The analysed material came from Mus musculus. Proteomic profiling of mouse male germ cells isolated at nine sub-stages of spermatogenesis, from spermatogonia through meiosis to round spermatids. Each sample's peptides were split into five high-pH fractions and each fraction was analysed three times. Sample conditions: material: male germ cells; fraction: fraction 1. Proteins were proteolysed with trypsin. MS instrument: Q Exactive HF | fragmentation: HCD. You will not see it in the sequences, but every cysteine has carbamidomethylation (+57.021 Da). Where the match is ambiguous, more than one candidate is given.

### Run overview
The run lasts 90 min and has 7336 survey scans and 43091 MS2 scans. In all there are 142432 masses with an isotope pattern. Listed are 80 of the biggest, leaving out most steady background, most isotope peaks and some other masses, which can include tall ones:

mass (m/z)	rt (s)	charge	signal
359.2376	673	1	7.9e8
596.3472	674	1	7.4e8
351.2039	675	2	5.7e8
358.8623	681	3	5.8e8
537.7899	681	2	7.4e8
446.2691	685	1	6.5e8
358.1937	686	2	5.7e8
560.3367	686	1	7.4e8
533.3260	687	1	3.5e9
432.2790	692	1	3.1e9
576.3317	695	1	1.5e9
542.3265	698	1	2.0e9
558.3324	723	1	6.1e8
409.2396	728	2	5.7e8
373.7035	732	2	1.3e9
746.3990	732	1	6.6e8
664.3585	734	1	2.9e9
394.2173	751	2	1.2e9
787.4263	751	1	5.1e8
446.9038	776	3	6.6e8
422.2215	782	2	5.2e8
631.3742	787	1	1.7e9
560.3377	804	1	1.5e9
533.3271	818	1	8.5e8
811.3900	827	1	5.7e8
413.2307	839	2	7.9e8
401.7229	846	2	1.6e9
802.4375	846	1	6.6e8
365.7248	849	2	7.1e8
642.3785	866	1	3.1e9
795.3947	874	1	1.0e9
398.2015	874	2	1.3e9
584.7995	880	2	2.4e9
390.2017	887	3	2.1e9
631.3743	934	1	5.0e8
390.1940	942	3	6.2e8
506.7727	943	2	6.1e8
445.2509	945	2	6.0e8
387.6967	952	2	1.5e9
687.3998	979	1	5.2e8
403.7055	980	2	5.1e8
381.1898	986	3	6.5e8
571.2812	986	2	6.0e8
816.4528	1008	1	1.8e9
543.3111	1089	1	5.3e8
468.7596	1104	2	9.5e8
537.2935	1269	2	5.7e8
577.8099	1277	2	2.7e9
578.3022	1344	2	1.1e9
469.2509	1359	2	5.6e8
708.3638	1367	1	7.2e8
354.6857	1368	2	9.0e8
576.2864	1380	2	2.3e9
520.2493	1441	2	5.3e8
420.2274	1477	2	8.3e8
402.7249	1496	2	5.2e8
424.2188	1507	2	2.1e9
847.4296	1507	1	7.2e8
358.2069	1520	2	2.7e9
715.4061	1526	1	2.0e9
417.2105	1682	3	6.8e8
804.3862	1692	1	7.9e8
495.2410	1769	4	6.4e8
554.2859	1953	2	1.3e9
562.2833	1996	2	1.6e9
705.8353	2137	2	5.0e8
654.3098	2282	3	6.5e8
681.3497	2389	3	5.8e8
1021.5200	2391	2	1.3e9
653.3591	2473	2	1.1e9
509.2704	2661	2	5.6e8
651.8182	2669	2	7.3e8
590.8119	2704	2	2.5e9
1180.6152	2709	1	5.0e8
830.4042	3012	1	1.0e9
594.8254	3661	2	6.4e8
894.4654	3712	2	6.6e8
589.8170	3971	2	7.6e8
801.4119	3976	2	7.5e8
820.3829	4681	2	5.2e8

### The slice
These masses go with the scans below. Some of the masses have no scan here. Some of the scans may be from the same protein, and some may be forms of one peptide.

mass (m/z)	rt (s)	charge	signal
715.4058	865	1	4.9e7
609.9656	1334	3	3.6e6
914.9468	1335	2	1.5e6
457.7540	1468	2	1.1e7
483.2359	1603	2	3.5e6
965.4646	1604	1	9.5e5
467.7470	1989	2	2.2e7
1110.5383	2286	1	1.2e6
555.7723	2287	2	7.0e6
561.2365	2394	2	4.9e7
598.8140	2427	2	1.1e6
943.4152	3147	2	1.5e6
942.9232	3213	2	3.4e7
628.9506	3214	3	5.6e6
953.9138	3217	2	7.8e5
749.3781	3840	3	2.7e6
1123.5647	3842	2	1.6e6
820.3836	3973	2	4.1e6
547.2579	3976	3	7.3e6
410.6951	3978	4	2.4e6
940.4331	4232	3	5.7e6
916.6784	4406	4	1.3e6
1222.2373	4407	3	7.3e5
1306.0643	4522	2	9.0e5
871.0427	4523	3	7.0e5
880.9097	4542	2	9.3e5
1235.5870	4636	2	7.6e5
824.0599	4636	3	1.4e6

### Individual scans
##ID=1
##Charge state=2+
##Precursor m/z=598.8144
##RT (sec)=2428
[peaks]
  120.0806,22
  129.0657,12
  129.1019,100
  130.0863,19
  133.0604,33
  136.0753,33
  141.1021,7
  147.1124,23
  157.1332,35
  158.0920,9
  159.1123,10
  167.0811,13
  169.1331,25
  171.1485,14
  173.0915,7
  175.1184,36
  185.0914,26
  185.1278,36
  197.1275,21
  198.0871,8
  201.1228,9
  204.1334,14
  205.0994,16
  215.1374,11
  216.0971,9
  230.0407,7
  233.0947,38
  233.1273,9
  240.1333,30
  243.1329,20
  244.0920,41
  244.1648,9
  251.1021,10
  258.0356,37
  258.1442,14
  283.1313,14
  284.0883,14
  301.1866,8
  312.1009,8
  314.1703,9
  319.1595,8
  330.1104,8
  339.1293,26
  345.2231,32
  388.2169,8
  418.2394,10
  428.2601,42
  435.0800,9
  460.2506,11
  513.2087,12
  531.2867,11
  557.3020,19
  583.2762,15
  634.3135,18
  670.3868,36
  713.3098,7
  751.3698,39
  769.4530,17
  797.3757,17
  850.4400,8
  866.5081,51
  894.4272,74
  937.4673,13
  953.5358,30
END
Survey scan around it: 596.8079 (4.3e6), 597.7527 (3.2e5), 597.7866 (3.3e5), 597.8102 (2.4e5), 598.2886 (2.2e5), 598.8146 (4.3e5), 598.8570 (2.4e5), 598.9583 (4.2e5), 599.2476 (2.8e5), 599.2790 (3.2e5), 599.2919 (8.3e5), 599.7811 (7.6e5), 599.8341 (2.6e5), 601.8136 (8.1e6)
Explained peaks: 175.1184 (y(1) +R), 428.2601 (y(4) +PVG), 557.3020 (y(5) +E), 670.3868 (y(6) +L), 769.4530 (y(7) +V), 866.5081 (y(8) +P), 953.5358 (y(9) +S), 244.0920 (b(2) +N[Deamidated]Q), 158.0920 (y(1)-NH3), 216.0971 (a(2))
Plausible peptides:
1. N[Deamidated]QSPVLEPVGR [85%]
2. NQ[Deamidated]SPVLEPVGR [10%]

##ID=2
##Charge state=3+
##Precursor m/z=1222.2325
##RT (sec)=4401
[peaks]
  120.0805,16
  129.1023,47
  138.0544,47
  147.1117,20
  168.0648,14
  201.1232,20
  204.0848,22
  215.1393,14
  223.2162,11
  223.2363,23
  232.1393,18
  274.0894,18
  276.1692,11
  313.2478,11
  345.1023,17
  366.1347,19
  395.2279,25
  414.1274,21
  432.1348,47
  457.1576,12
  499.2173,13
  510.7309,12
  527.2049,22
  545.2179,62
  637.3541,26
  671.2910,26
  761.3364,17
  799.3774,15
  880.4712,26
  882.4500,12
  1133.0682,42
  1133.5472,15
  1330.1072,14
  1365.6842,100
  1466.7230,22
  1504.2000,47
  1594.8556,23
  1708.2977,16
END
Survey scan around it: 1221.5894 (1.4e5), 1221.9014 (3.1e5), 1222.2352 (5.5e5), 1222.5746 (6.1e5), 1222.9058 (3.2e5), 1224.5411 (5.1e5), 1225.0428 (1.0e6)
Explained peaks: 147.1117 (y(1) +K), 395.2279 (y(3) +TF), 637.3541 (y(5) +LE), 880.4712 (y(7) +KD), 1365.6842 (y(12)), 1466.7230 (y(13) +T), 1133.0682 (y(20)++), 1504.2000 (y(26)++), 201.1232 (b(2) +LS), 545.2179 (b(6)), 129.1023 (y(1)-H2O), 276.1692 (y(2)-H2O), 527.2049 (b(6)-H2O), 345.1023 (int. GDGD), 671.2910 (int. PESELD), 120.0805 (imm F)
Plausible peptides:
1. LSGDGDISN[Deamidated]FETYPESELDKTPSVSDKDLETFK [75%]
2. LSGDGDISNFETYPESELDKTPSVSDKDLETFK picked at isotope +1 [15%]

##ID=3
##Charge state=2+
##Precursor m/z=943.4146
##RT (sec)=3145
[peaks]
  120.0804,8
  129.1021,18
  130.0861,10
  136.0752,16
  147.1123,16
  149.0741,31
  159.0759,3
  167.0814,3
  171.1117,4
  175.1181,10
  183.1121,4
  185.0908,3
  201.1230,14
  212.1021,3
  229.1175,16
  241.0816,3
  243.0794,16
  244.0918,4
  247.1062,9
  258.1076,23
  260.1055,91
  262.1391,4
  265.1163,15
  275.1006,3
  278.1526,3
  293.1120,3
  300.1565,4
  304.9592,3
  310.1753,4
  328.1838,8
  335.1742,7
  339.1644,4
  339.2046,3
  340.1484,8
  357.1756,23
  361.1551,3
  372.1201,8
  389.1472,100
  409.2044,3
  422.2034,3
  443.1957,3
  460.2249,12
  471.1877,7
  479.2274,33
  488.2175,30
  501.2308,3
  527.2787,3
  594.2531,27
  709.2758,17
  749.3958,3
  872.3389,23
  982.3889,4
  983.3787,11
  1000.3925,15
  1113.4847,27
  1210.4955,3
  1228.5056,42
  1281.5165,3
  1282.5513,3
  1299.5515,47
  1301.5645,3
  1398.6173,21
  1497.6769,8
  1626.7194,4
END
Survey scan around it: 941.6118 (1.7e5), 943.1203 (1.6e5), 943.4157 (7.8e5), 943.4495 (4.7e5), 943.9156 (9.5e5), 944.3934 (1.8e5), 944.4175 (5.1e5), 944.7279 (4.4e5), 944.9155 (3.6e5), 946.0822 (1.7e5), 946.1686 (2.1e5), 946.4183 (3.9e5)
Explained peaks: 147.1123 (y(1) +K), 278.1526 (y(2) +M), 335.1742 (y(3) +G), 422.2034 (y(4) +S), 479.2274 (y(5) +G), 594.2531 (y(6) +D), 709.2758 (y(7) +D), 872.3389 (y(8) +Y), 1000.3925 (y(9) +Q), 1113.4847 (y(10) +L), 1228.5056 (y(11) +N[Deamidated]), 1299.5515 (y(12) +A), 1398.6173 (y(13) +V), 1497.6769 (y(14) +V), 1626.7194 (y(15) +E), 260.1055 (b(2) +MQ), 389.1472 (b(3) +E), 488.2175 (b(4) +V), 129.1021 (y(1)-H2O), 130.0861 (y(1)-NH3), 982.3889 (y(9)-H2O), 983.3787 (y(9)-NH3), 1210.4955 (y(11)-H2O), 243.0794 (b(2)-NH3), 372.1201 (b(3)-NH3), 471.1877 (b(4)-NH3), 361.1551 (a(3)), 171.1117 (int. VA), 201.1230 (int. EV-CO), 229.1175 (int. EV), 258.1076 (int. QE), 300.1565 (int. AN[Deamidated]L), 310.1753 (int. EVV-H2O), 328.1838 (int. EVV), 339.1644 (int. QEV-H2O), 357.1756 (int. QEV), 136.0752 (imm Y)
Plausible peptides:
1. MQEVVAN[Deamidated]LQYDDGSGMK [99%]

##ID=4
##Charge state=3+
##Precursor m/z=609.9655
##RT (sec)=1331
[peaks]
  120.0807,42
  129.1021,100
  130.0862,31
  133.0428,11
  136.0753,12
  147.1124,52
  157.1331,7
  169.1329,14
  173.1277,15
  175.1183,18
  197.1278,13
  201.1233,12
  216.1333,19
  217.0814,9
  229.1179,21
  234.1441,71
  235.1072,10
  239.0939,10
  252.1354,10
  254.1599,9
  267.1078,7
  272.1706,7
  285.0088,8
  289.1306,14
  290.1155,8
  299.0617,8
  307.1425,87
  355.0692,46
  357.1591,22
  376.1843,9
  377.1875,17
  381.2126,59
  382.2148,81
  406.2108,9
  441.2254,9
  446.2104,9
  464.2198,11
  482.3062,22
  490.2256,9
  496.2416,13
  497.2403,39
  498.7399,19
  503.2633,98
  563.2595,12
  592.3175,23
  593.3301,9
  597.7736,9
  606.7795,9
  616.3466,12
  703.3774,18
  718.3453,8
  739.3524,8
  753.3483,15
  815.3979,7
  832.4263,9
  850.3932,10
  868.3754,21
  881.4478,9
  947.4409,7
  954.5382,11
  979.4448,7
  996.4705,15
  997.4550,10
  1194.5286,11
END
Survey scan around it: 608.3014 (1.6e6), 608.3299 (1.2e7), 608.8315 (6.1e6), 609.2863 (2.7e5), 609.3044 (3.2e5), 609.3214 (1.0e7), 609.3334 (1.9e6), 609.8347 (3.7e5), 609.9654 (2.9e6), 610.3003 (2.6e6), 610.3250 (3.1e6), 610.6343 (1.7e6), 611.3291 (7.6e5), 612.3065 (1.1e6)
Explained peaks: 147.1124 (y(1) +K), 307.1425 (y(2) +C), 406.2108 (y(3) +V), 503.2633 (y(4) +P), 252.1354 (y(4)++), 616.3466 (y(5) +L), 703.3774 (y(6) +S), 832.4263 (y(7) +E), 947.4409 (y(8) +D), 850.3932 (y(15)++), 881.4478 (b(8)), 441.2254 (b(8)++), 996.4705 (b(9) +D), 498.7399 (b(9)++), 563.2595 (b(10)++ +E), 606.7795 (b(11)++ +S), 129.1021 (y(1)-H2O), 130.0862 (y(1)-NH3), 289.1306 (y(2)-H2O), 290.1155 (y(2)-NH3), 815.3979 (y(7)-NH3), 979.4448 (b(9)-NH3), 490.2256 (b(9)-NH3++), 1194.5286 (b(11)-H2O), 597.7736 (b(11)-H2O++), 357.1591 (int. PVC), 133.0428 (imm C(cam))
Plausible peptides:
1. KPRPSEADDESLPVCK [99%]

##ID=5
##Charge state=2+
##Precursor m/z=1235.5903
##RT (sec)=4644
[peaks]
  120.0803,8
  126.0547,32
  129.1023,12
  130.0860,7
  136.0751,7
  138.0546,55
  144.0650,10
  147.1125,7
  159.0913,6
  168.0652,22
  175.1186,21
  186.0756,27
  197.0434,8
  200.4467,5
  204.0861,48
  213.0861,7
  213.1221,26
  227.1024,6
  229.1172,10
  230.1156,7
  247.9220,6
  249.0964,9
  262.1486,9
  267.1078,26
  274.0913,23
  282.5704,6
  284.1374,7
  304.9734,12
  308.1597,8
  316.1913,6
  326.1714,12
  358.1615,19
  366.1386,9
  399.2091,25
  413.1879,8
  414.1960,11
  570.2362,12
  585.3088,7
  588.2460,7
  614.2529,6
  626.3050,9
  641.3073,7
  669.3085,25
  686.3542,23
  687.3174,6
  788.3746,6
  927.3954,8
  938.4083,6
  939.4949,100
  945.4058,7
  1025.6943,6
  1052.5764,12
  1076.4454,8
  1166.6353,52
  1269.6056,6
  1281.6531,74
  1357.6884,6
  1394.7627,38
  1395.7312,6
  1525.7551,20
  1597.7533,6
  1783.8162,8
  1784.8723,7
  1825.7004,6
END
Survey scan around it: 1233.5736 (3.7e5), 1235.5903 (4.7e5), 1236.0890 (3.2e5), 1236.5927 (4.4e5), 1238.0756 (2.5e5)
Explained peaks: 175.1186 (y(1) +R), 262.1486 (y(2) +S), 399.2091 (y(3) +H), 585.3088 (y(5) +SV), 686.3542 (y(6) +T), 939.4949 (y(9) +PGV), 1052.5764 (y(10) +L), 1166.6353 (y(11) +N), 1281.6531 (y(12) +N[Deamidated]), 1394.7627 (y(13) +L), 1525.7551 (y(14) +M), 588.2460 (b(5)), 687.3174 (b(6) +V), 945.4058 (b(8) +EE), 1076.4454 (b(9) +M), 213.0861 (b(2)-H2O), 326.1714 (b(3)-H2O), 570.2362 (b(5)-H2O), 669.3085 (b(6)-H2O), 927.3954 (b(8)-H2O), 316.1913 (a(3)), 229.1172 (int. VE), 358.1615 (int. IED)
Plausible peptides:
1. ETIEDVEEMLN[Deamidated]NLPGVTSVHSR [98%]

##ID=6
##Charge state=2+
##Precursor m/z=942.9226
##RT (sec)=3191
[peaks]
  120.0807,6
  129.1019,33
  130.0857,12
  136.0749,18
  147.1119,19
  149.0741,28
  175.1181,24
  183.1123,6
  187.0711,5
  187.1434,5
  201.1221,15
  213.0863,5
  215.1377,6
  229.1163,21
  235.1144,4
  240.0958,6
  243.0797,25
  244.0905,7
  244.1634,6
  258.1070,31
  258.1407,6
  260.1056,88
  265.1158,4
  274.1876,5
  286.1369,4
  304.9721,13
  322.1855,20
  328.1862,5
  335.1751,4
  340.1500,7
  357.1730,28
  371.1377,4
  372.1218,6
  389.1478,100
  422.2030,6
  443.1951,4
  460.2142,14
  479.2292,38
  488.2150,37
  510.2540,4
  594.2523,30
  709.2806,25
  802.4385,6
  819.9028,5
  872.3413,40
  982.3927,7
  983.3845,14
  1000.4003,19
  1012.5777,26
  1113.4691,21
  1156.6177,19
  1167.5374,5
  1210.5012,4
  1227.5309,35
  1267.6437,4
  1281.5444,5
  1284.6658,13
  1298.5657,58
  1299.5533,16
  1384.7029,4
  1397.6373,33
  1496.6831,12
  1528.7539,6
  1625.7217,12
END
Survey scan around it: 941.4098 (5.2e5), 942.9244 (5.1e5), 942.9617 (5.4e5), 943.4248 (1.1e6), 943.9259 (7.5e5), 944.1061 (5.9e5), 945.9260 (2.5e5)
Against scan 3, the neutral mass is about 0.98 Da lighter. Shared peaks include that scan's y(3), y(4), y(5), y(6), y(7), y(8), y(9) and y(10). Shifted by that mass: scan 3's y(11) to 1227.5309, y(12) to 1298.5657, y(13) to 1397.6373, y(14) to 1496.6831, y(15) to 1625.7217.
Explained peaks: 147.1119 (y(1) +K), 335.1751 (y(3) +GM), 422.2030 (y(4) +S), 479.2292 (y(5) +G), 594.2523 (y(6) +D), 709.2806 (y(7) +D), 872.3413 (y(8) +Y), 1000.4003 (y(9) +Q), 1113.4691 (y(10) +L), 1227.5309 (y(11) +N), 1298.5657 (y(12) +A), 1397.6373 (y(13) +V), 1496.6831 (y(14) +V), 1625.7217 (y(15) +E), 260.1056 (b(2) +MQ), 389.1478 (b(3) +E), 488.2150 (b(4) +V), 129.1019 (y(1)-H2O), 130.0857 (y(1)-NH3), 982.3927 (y(9)-H2O), 983.3845 (y(9)-NH3), 1210.5012 (y(11)-NH3), 1281.5444 (y(12)-NH3), 243.0797 (b(2)-NH3), 371.1377 (b(3)-H2O), 372.1218 (b(3)-NH3), 201.1221 (int. EV-CO), 229.1163 (int. EV), 240.0958 (int. QE-H2O), 258.1070 (int. QE), 328.1862 (int. EVV), 357.1730 (int. QEV), 136.0749 (imm Y)
Plausible peptides:
1. MQEVVANLQYDDGSGMK [99%]

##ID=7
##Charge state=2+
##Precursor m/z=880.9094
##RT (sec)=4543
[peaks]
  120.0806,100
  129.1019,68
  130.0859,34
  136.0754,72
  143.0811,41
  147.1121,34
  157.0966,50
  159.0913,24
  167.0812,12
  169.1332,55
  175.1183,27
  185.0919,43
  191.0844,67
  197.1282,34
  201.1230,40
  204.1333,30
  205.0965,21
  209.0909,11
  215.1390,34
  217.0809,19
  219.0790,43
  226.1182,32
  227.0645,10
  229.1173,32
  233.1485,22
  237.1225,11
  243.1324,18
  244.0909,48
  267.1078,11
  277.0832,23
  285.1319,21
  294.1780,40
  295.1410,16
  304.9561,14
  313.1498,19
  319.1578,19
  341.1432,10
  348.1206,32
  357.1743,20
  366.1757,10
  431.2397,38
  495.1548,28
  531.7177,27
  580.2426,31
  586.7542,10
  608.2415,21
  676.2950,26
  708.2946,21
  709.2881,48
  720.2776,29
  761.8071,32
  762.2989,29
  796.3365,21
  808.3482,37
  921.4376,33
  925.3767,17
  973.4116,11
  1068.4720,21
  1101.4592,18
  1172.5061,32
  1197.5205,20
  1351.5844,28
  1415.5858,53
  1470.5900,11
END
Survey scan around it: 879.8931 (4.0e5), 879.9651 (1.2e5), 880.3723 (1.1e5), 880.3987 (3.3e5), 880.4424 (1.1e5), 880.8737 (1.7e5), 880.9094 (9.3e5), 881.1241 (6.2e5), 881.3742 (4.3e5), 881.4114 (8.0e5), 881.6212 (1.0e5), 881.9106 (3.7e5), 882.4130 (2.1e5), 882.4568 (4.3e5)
Explained peaks: 233.1485 (y(2) +LT), 219.0790 (b(2) +SM), 348.1206 (b(3) +E), 495.1548 (b(4) +M[Oxidation]), 608.2415 (b(5) +L), 973.4116 (b(8) +VEH), 1101.4592 (b(9) +Q), 1172.5061 (b(10) +A), 586.7542 (b(10)++), 1415.5858 (b(12) +QD), 708.2946 (b(12)++), 215.1390 (y(2)-H2O), 1351.5844 (b(12)-CH4SO), 191.0844 (a(2)), 580.2426 (a(5)), 357.1743 (int. QDI), 366.1757 (int. VEH)
Plausible peptides:
1. SMEM[Oxidation]LVEHQAQDILT [99%]

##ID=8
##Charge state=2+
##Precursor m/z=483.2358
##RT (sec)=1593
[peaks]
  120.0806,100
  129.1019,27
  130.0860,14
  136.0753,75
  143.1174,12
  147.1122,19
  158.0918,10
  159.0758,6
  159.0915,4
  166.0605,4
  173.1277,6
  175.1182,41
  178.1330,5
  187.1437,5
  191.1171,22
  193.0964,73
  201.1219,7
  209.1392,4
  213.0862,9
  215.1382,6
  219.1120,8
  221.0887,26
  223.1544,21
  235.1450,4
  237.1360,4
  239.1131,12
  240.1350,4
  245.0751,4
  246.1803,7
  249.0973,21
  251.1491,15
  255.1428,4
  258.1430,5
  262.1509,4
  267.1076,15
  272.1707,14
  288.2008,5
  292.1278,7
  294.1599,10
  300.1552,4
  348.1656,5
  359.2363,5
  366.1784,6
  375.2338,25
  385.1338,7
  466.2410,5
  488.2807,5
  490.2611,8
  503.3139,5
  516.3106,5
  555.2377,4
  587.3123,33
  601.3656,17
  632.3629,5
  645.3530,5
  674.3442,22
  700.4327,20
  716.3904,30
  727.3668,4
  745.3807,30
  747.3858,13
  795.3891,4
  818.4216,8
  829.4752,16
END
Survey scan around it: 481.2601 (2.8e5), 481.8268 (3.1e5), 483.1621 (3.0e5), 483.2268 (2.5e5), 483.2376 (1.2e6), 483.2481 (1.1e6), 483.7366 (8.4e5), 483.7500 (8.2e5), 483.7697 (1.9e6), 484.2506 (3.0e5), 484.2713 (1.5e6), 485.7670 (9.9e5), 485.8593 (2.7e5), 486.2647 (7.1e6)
Explained peaks: 175.1182 (y(1) +R), 262.1509 (y(2) +S), 375.2338 (y(3) +L), 490.2611 (y(4) +D), 587.3123 (y(5) +P), 294.1599 (y(5)++), 674.3442 (y(6) +S), 745.3807 (y(7) +A), 221.0887 (b(2) +GY), 292.1278 (b(3) +A), 158.0918 (y(1)-NH3), 727.3668 (y(7)-H2O), 193.0964 (a(2)), 136.0753 (imm Y)
Plausible peptides:
1. GYASPDLSR [99%]
Likely also present: FADEGTVVK/2 at m/z 483.25, with 147.1122 (y(1)), 219.1120 (b(2)), 246.1803 (y(2)), 503.3139 (y(5)), 632.3629 (y(6)), 747.3858 (y(7)), 818.4216 (y(8))

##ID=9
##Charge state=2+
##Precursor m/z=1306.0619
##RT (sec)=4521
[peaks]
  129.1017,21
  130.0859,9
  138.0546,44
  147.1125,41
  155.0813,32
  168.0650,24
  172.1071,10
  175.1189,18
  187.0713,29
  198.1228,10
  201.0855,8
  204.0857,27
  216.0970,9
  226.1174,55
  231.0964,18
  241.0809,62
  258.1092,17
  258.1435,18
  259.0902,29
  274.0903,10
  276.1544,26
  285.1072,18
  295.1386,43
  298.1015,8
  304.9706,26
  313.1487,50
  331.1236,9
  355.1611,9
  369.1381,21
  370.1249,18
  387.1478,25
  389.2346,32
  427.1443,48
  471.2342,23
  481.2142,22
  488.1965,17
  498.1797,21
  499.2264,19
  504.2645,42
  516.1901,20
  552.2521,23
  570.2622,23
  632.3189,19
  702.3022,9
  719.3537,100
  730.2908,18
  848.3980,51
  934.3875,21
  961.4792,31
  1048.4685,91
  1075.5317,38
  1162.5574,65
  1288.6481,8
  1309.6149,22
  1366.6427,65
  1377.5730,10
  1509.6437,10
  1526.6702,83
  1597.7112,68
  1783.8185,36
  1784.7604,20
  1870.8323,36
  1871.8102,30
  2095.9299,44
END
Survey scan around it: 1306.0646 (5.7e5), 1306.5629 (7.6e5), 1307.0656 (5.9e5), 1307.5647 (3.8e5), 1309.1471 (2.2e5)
Explained peaks: 147.1125 (y(1) +K), 276.1544 (y(2) +E), 389.2346 (y(3) +L), 504.2645 (y(4) +D), 632.3189 (y(5) +Q), 719.3537 (y(6) +S), 848.3980 (y(7) +E), 961.4792 (y(8) +L), 1075.5317 (y(9) +N), 1162.5574 (y(10) +S), 1309.6149 (y(11) +F), 1366.6427 (y(12) +G), 1526.6702 (y(13) +C), 1597.7112 (y(14) +A), 1870.8323 (y(16) +SW), 2095.9299 (y(19) +PGA), 1048.4685 (y(19)++), 259.0902 (b(2) +EE), 516.1901 (b(5) +EGA), 129.1017 (y(1)-H2O), 130.0859 (y(1)-NH3), 258.1435 (y(2)-H2O), 1509.6437 (y(13)-NH3), 241.0809 (b(2)-H2O), 370.1249 (b(3)-H2O), 427.1443 (b(4)-H2O), 498.1797 (b(5)-H2O), 231.0964 (a(2)), 488.1965 (a(5)), 155.0813 (int. PG), 187.0713 (int. EG), 216.0970 (int. SQ), 226.1174 (int. GAP), 258.1092 (int. EGA), 313.1487 (int. PGAS), 331.1236 (int. SQD), 355.1611 (int. EGAP), 387.1478 (int. EEGA), 499.2264 (int. PGASW), 570.2622 (int. PGASWA)
Plausible peptides:
1. EEEGAPGASWACGFSNLESQDLEK [99%]

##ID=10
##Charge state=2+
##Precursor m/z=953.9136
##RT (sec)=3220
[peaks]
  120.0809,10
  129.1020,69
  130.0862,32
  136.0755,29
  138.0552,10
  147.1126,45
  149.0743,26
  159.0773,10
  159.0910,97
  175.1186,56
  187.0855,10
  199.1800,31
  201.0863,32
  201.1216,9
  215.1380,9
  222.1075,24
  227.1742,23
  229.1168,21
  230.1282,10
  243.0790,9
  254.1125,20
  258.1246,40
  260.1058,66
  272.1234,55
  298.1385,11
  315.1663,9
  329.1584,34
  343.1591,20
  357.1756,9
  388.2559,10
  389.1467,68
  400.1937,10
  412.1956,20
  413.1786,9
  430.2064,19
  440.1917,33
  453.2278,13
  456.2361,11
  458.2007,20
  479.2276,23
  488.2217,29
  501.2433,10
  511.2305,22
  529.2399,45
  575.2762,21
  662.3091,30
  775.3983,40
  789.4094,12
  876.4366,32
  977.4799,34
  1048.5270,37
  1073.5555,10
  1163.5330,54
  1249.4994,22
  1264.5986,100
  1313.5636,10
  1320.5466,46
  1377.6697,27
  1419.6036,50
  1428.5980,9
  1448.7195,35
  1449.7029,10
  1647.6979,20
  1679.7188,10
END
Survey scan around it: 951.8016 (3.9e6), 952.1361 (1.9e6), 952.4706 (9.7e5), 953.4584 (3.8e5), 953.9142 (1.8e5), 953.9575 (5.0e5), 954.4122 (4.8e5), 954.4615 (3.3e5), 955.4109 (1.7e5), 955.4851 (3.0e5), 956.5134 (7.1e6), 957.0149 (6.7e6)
Compared with scan 6, the neutral mass is about 21.98 Da heavier. Shared peaks include scan 6's b(2), b(3), b(4), y(1) and y(5). Shifted by that mass: scan 6's y(11) to 1249.4994, y(12) to 1320.5466, y(13) to 1419.6036, y(15) to 1647.6979.
Explained peaks: 147.1126 (y(1) +K), 479.2276 (y(5)), 1249.4994 (y(11)), 1320.5466 (y(12) +A), 1419.6036 (y(13) +V), 1647.6979 (y(15) +EV), 260.1058 (b(2) +MQ), 389.1467 (b(3) +E), 488.2217 (b(4) +V), 1313.5636 (b(11)), 1428.5980 (b(12) +D), 129.1020 (y(1)-H2O), 130.0862 (y(1)-NH3), 243.0790 (b(2)-NH3), 357.1756 (int. QEV), 136.0755 (imm Y)
Plausible peptides:
1. MQEVVANLQYDDGSGMK plus a sodium ion in place of a proton (+21.982 Da), site not determined [90%]

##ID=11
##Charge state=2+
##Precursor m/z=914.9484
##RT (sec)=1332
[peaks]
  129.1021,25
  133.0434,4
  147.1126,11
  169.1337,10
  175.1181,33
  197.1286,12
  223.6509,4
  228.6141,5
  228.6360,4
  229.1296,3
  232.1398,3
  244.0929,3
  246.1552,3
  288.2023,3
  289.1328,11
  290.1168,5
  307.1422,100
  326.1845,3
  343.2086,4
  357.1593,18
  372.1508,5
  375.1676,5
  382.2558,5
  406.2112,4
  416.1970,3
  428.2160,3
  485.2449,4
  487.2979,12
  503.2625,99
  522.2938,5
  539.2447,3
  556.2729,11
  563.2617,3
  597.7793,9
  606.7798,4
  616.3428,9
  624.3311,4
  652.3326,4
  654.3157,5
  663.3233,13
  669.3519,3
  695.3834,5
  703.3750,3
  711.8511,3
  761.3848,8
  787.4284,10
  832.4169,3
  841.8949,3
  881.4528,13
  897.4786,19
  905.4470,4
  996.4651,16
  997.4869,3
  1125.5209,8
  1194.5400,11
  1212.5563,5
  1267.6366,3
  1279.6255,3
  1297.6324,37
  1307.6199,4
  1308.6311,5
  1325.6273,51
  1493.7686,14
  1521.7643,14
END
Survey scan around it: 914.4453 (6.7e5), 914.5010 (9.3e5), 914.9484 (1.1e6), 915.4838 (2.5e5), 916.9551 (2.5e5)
Explained peaks: 147.1126 (y(1) +K), 307.1422 (y(2) +C), 406.2112 (y(3) +V), 503.2625 (y(4) +P), 616.3428 (y(5) +L), 703.3750 (y(6) +S), 832.4169 (y(7) +E), 382.2558 (b(3) +KPR), 695.3834 (b(6) +PSE), 881.4528 (b(8) +AD), 996.4651 (b(9) +D), 1125.5209 (b(10) +E), 563.2617 (b(10)++), 1212.5563 (b(11) +S), 606.7798 (b(11)++), 1325.6273 (b(12) +L), 663.3233 (b(12)++), 711.8511 (b(13)++ +P), 1521.7643 (b(14) +V), 761.3848 (b(14)++), 129.1021 (y(1)-H2O), 289.1328 (y(2)-H2O), 290.1168 (y(2)-NH3), 841.8949 (y(15)-NH3++), 1194.5400 (b(11)-H2O), 597.7793 (b(11)-H2O++), 1307.6199 (b(12)-H2O), 1308.6311 (b(12)-NH3), 654.3157 (b(12)-H2O++), 1297.6324 (a(12)), 905.4470 (parent-H2O++), 169.1337 (int. PV-CO), 197.1286 (int. PV), 357.1593 (int. PVC), 133.0434 (imm C(cam))
Plausible peptides:
1. KPRPSEADDESLPVCK picked at isotope +1 [99%]

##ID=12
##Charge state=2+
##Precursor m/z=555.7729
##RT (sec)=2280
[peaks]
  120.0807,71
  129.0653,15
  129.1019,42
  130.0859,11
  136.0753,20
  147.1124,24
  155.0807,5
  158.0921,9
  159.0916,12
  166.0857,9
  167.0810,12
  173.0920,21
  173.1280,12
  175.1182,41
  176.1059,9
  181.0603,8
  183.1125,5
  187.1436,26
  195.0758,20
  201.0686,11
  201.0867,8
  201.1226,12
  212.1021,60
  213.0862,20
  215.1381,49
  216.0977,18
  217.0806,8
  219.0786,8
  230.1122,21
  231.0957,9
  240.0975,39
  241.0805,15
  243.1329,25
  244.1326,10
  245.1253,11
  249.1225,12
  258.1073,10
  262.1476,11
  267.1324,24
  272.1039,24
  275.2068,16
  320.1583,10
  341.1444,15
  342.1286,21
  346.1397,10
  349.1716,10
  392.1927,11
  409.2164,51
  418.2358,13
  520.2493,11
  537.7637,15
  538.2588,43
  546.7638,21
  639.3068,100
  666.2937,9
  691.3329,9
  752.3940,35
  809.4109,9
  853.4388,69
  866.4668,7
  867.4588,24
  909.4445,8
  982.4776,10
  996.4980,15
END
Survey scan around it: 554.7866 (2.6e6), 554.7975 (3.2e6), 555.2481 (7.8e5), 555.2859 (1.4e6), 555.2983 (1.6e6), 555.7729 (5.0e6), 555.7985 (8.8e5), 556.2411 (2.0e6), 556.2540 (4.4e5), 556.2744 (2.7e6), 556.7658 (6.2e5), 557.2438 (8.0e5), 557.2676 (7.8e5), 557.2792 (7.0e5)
Explained peaks: 175.1182 (y(1) +R), 262.1476 (y(2) +S), 409.2164 (y(3) +F), 538.2588 (y(4) +E), 639.3068 (y(5) +T), 320.1583 (y(5)++), 752.3940 (y(6) +L), 853.4388 (y(7) +T), 982.4776 (y(8) +E), 258.1073 (b(2) +QE), 158.0921 (y(1)-NH3), 245.1253 (y(2)-NH3), 392.1927 (y(3)-NH3), 520.2493 (y(4)-H2O), 240.0975 (b(2)-H2O), 241.0805 (b(2)-NH3), 341.1444 (b(3)-H2O), 342.1286 (b(3)-NH3), 230.1122 (a(2)), 546.7638 (parent-H2O++), 187.1436 (int. TL-CO), 213.0862 (int. ET-H2O), 215.1381 (int. TL), 231.0957 (int. ET), 120.0807 (imm F)
Plausible peptides:
1. QETLTEFSR [99%]

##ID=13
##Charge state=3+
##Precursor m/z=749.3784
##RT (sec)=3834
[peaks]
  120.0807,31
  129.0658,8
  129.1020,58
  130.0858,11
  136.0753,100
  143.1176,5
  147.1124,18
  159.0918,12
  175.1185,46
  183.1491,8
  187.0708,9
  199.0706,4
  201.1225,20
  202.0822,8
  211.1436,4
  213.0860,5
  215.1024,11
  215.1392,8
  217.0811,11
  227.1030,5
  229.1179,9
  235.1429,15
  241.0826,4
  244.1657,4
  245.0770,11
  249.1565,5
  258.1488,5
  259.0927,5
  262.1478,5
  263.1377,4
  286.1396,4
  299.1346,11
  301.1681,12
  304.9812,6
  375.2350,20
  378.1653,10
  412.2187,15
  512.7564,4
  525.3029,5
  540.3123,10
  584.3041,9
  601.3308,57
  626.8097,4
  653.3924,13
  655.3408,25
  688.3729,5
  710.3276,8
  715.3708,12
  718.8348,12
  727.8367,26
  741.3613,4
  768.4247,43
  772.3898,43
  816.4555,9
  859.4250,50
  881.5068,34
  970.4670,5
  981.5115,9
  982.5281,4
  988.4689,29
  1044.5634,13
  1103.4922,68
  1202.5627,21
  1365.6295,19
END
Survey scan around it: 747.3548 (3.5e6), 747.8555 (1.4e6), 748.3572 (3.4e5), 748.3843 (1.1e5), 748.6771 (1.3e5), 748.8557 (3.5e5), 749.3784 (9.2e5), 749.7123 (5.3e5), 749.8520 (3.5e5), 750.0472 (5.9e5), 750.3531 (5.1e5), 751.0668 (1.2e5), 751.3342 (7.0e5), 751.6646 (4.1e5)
Explained peaks: 175.1185 (y(1) +R), 375.2350 (y(3) +SI), 601.3308 (y(5) +PE), 301.1681 (y(5)++), 715.3708 (y(6) +N), 772.3898 (y(7) +G), 859.4250 (y(8) +S), 988.4689 (y(9) +E), 1103.4922 (y(10) +D), 1202.5627 (y(11) +V), 1365.6295 (y(12) +Y), 229.1179 (b(2) +DL), 655.3408 (b(6)), 768.4247 (b(7) +I), 881.5068 (b(8) +L), 1044.5634 (b(9) +Y), 584.3041 (y(5)-NH3), 970.4670 (y(9)-H2O), 262.1478 (b(5)-H2O++), 201.1225 (a(2)), 199.0706 (int. ES-H2O), 202.0822 (int. SN), 215.1024 (int. VD), 217.0811 (int. ES), 227.1030 (int. PE), 235.1429 (int. YV-CO), 245.0770 (int. DE), 263.1377 (int. YV), 299.1346 (int. PSN), 378.1653 (int. YVD), 412.2187 (int. PSNI), 525.3029 (int. PSNIL), 136.0753 (imm Y)
Plausible peptides:
1. DLKPSNILYVDESGNPESIR [99%]

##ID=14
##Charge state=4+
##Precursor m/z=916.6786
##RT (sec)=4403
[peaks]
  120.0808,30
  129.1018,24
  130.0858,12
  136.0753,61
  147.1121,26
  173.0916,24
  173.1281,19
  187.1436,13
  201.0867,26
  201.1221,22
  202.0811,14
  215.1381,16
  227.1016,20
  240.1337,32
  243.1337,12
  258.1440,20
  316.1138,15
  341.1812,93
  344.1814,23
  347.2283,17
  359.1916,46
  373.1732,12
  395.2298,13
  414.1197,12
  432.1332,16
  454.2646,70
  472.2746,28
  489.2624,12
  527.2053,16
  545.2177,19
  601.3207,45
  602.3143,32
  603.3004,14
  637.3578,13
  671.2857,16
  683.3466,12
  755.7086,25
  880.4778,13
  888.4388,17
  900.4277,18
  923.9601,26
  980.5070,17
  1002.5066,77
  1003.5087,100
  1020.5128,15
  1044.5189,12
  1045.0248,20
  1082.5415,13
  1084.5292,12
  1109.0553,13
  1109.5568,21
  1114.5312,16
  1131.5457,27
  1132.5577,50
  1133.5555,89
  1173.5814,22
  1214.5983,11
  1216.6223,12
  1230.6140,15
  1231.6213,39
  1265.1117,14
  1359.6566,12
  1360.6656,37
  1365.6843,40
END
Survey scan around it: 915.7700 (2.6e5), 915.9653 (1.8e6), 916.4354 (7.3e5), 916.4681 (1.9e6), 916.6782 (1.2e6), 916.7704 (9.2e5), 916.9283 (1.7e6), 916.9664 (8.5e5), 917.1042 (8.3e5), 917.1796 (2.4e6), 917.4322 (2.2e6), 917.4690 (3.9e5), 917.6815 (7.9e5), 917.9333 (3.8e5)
Explained peaks: 147.1121 (y(1) +K), 395.2298 (y(3) +TF), 637.3578 (y(5) +LE), 880.4778 (y(7) +KD), 1082.5415 (y(9) +SD), 1365.6843 (y(12) +PSV), 683.3466 (y(12)++), 1084.5292 (y(19)++), 755.7086 (y(20)+++ +P), 1214.5983 (y(21)++ +Y), 1265.1117 (y(22)++ +T), 201.1221 (b(2) +LS), 258.1440 (b(3) +G), 373.1732 (b(4) +D), 545.2177 (b(6) +GD), 129.1018 (y(1)-H2O), 130.0858 (y(1)-NH3), 240.1337 (b(3)-H2O), 527.2053 (b(6)-H2O), 173.1281 (a(2)), 344.1814 (int. LET), 671.2857 (int. PESELD), 120.0808 (imm F), 136.0753 (imm Y)
Plausible peptides:
1. LSGDGDISNFETYPESELDKTPSVSDKDLETFK [90%]

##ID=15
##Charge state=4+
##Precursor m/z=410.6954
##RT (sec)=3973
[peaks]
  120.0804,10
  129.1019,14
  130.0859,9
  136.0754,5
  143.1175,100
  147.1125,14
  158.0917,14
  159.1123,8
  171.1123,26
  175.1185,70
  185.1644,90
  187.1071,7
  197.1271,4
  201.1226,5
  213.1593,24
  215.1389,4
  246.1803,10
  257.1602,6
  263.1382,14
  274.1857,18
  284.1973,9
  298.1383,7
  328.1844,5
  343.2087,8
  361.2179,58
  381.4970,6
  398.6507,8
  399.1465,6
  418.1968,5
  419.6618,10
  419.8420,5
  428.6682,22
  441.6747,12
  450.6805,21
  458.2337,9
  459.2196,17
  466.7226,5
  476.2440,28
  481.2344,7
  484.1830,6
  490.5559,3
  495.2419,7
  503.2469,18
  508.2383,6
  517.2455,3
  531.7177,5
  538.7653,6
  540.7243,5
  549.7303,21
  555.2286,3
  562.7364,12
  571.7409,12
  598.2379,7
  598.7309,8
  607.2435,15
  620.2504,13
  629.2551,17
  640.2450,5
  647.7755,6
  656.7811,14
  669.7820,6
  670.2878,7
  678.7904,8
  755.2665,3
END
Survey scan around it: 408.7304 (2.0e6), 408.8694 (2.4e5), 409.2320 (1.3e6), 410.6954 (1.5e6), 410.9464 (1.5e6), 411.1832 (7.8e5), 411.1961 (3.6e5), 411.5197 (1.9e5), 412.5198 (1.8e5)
Explained peaks: 175.1185 (y(1) +R), 274.1857 (y(2) +V), 361.2179 (y(3) +S), 476.2440 (y(4) +D), 571.7409 (y(10)++), 629.2551 (y(11)++ +D), 678.7904 (y(12)++ +V), 171.1123 (b(2) +AV), 284.1973 (b(3) +L), 158.0917 (y(1)-NH3), 257.1602 (y(2)-NH3), 343.2087 (y(3)-H2O), 458.2337 (y(4)-H2O), 459.2196 (y(4)-NH3), 562.7364 (y(10)-H2O++), 620.2504 (y(11)-H2O++), 669.7820 (y(12)-H2O++), 143.1175 (a(2)), 159.1123 (int. SV-CO), 185.1644 (int. VL-CO), 187.1071 (int. SV), 213.1593 (int. VL), 328.1844 (int. LVD), 670.2878 (y(12)-H2O++ M+1)
Plausible peptides:
1. AVLVDLEPGTMDSVR with a calcium ion in place of two protons (+37.947 Da); the site is not settled [90%]

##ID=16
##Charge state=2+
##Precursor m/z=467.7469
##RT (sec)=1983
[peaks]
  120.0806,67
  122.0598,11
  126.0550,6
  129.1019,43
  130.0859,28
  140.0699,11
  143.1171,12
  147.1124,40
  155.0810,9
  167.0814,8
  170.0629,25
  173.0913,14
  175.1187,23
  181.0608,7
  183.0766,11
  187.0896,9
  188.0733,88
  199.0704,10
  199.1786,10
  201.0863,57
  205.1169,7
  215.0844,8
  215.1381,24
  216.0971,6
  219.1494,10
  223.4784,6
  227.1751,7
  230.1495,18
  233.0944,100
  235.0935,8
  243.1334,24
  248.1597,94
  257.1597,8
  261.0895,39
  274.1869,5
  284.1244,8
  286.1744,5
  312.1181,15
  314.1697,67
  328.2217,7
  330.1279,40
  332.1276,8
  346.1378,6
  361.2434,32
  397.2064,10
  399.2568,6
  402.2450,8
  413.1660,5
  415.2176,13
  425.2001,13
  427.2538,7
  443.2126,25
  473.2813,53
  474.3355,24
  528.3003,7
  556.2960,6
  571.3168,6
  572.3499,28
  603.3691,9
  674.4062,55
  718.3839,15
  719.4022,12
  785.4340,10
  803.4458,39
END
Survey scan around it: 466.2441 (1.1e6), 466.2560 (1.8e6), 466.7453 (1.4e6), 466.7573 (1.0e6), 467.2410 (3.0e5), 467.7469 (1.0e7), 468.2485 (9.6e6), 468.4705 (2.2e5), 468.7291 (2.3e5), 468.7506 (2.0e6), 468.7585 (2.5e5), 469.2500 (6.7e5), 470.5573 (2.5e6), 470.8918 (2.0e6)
Explained peaks: 147.1124 (y(1) +K), 248.1597 (y(2) +T), 361.2434 (y(3) +I), 603.3691 (y(5) +EL), 674.4062 (y(6) +A), 803.4458 (y(7) +E), 261.0895 (b(2) +ME), 332.1276 (b(3) +A), 129.1019 (y(1)-H2O), 130.0859 (y(1)-NH3), 230.1495 (y(2)-H2O), 785.4340 (y(7)-H2O), 233.0944 (a(2)), 312.1181 (int. EAE-H2O), 314.1697 (int. AEL), 328.2217 (int. LIT), 330.1279 (int. EAE), 427.2538 (int. AELI), 443.2126 (int. EAEL)
Plausible peptides:
1. MEAELITK [99%]

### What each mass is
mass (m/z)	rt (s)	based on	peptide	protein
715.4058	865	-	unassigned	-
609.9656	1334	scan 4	KPRPSEADDESLPVCK	Rpp30
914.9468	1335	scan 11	KPRPSEADDESLPVCK picked at isotope +1	Rpp30
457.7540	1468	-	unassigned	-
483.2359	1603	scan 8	GYASPDLSR	Raf1
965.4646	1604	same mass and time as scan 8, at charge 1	GYASPDLSR	Raf1
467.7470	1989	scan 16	MEAELITK	Nelfb
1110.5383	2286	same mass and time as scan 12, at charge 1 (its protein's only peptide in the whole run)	QETLTEFSR	Iqcb1 (rests on one peptide)
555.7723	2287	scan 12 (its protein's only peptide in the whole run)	QETLTEFSR	Iqcb1 (rests on one peptide)
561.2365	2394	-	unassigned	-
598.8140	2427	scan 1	N[Deamidated]QSPVLEPVGR (site uncertain)	Rps6ka3
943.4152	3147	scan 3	MQEVVAN[Deamidated]LQYDDGSGMK	Ddb1
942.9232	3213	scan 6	MQEVVANLQYDDGSGMK	Ddb1
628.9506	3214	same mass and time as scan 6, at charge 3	MQEVVANLQYDDGSGMK	Ddb1
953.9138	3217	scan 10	MQEVVANLQYDDGSGMK, carrying a sodium ion in place of a proton (+21.982 Da) at an undetermined site	Ddb1
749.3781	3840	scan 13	DLKPSNILYVDESGNPESIR	Rps6ka3
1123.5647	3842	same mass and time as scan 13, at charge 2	DLKPSNILYVDESGNPESIR	Rps6ka3
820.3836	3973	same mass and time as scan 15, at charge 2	AVLVDLEPGTMDSVR with a calcium ion in place of two protons (+37.947 Da); the site is not settled	Tubb4b (or a close relative)
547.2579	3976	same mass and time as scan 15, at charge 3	AVLVDLEPGTMDSVR with a calcium ion in place of two protons (+37.947 Da) (unlocalised)	Tubb4b (or a close relative)
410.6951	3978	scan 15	AVLVDLEPGTMDSVR and a calcium ion in place of two protons (+37.947 Da), position not fixed by the fragments	Tubb4b (or a close relative)
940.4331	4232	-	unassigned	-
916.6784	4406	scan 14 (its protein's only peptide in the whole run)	LSGDGDISNFETYPESELDKTPSVSDKDLETFK	Prkx (rests on one peptide)
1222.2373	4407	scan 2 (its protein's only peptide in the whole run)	LSGDGDISN[Deamidated]FETYPESELDKTPSVSDKDLETFK (uncertain)	Prkx (rests on one peptide)
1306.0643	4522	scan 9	EEEGAPGASWACGFSNLESQDLEK	Tbcc
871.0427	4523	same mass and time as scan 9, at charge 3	EEEGAPGASWACGFSNLESQDLEK	Tbcc
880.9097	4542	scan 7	SMEM[Oxidation]LVEHQAQDILT	Psmd13
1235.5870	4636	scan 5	ETIEDVEEMLN[Deamidated]NLPGVTSVHSR	Psmd13
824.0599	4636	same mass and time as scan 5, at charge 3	ETIEDVEEMLN[Deamidated]NLPGVTSVHSR	Psmd13

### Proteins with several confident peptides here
- Scans 1 and 13: 2 peptides of Ribosomal protein S6 kinase alpha-3 (Rps6ka3, P18654). These scans cover residues 539-558 and 713-723 of its 740 residues.
- Scans 5 and 7: 2 peptides of 26S proteasome non-ATPase regulatory subunit 13 (Psmd13, Q9WVJ2). These scans cover residues 133-154 and 362-376 of its 376 residues.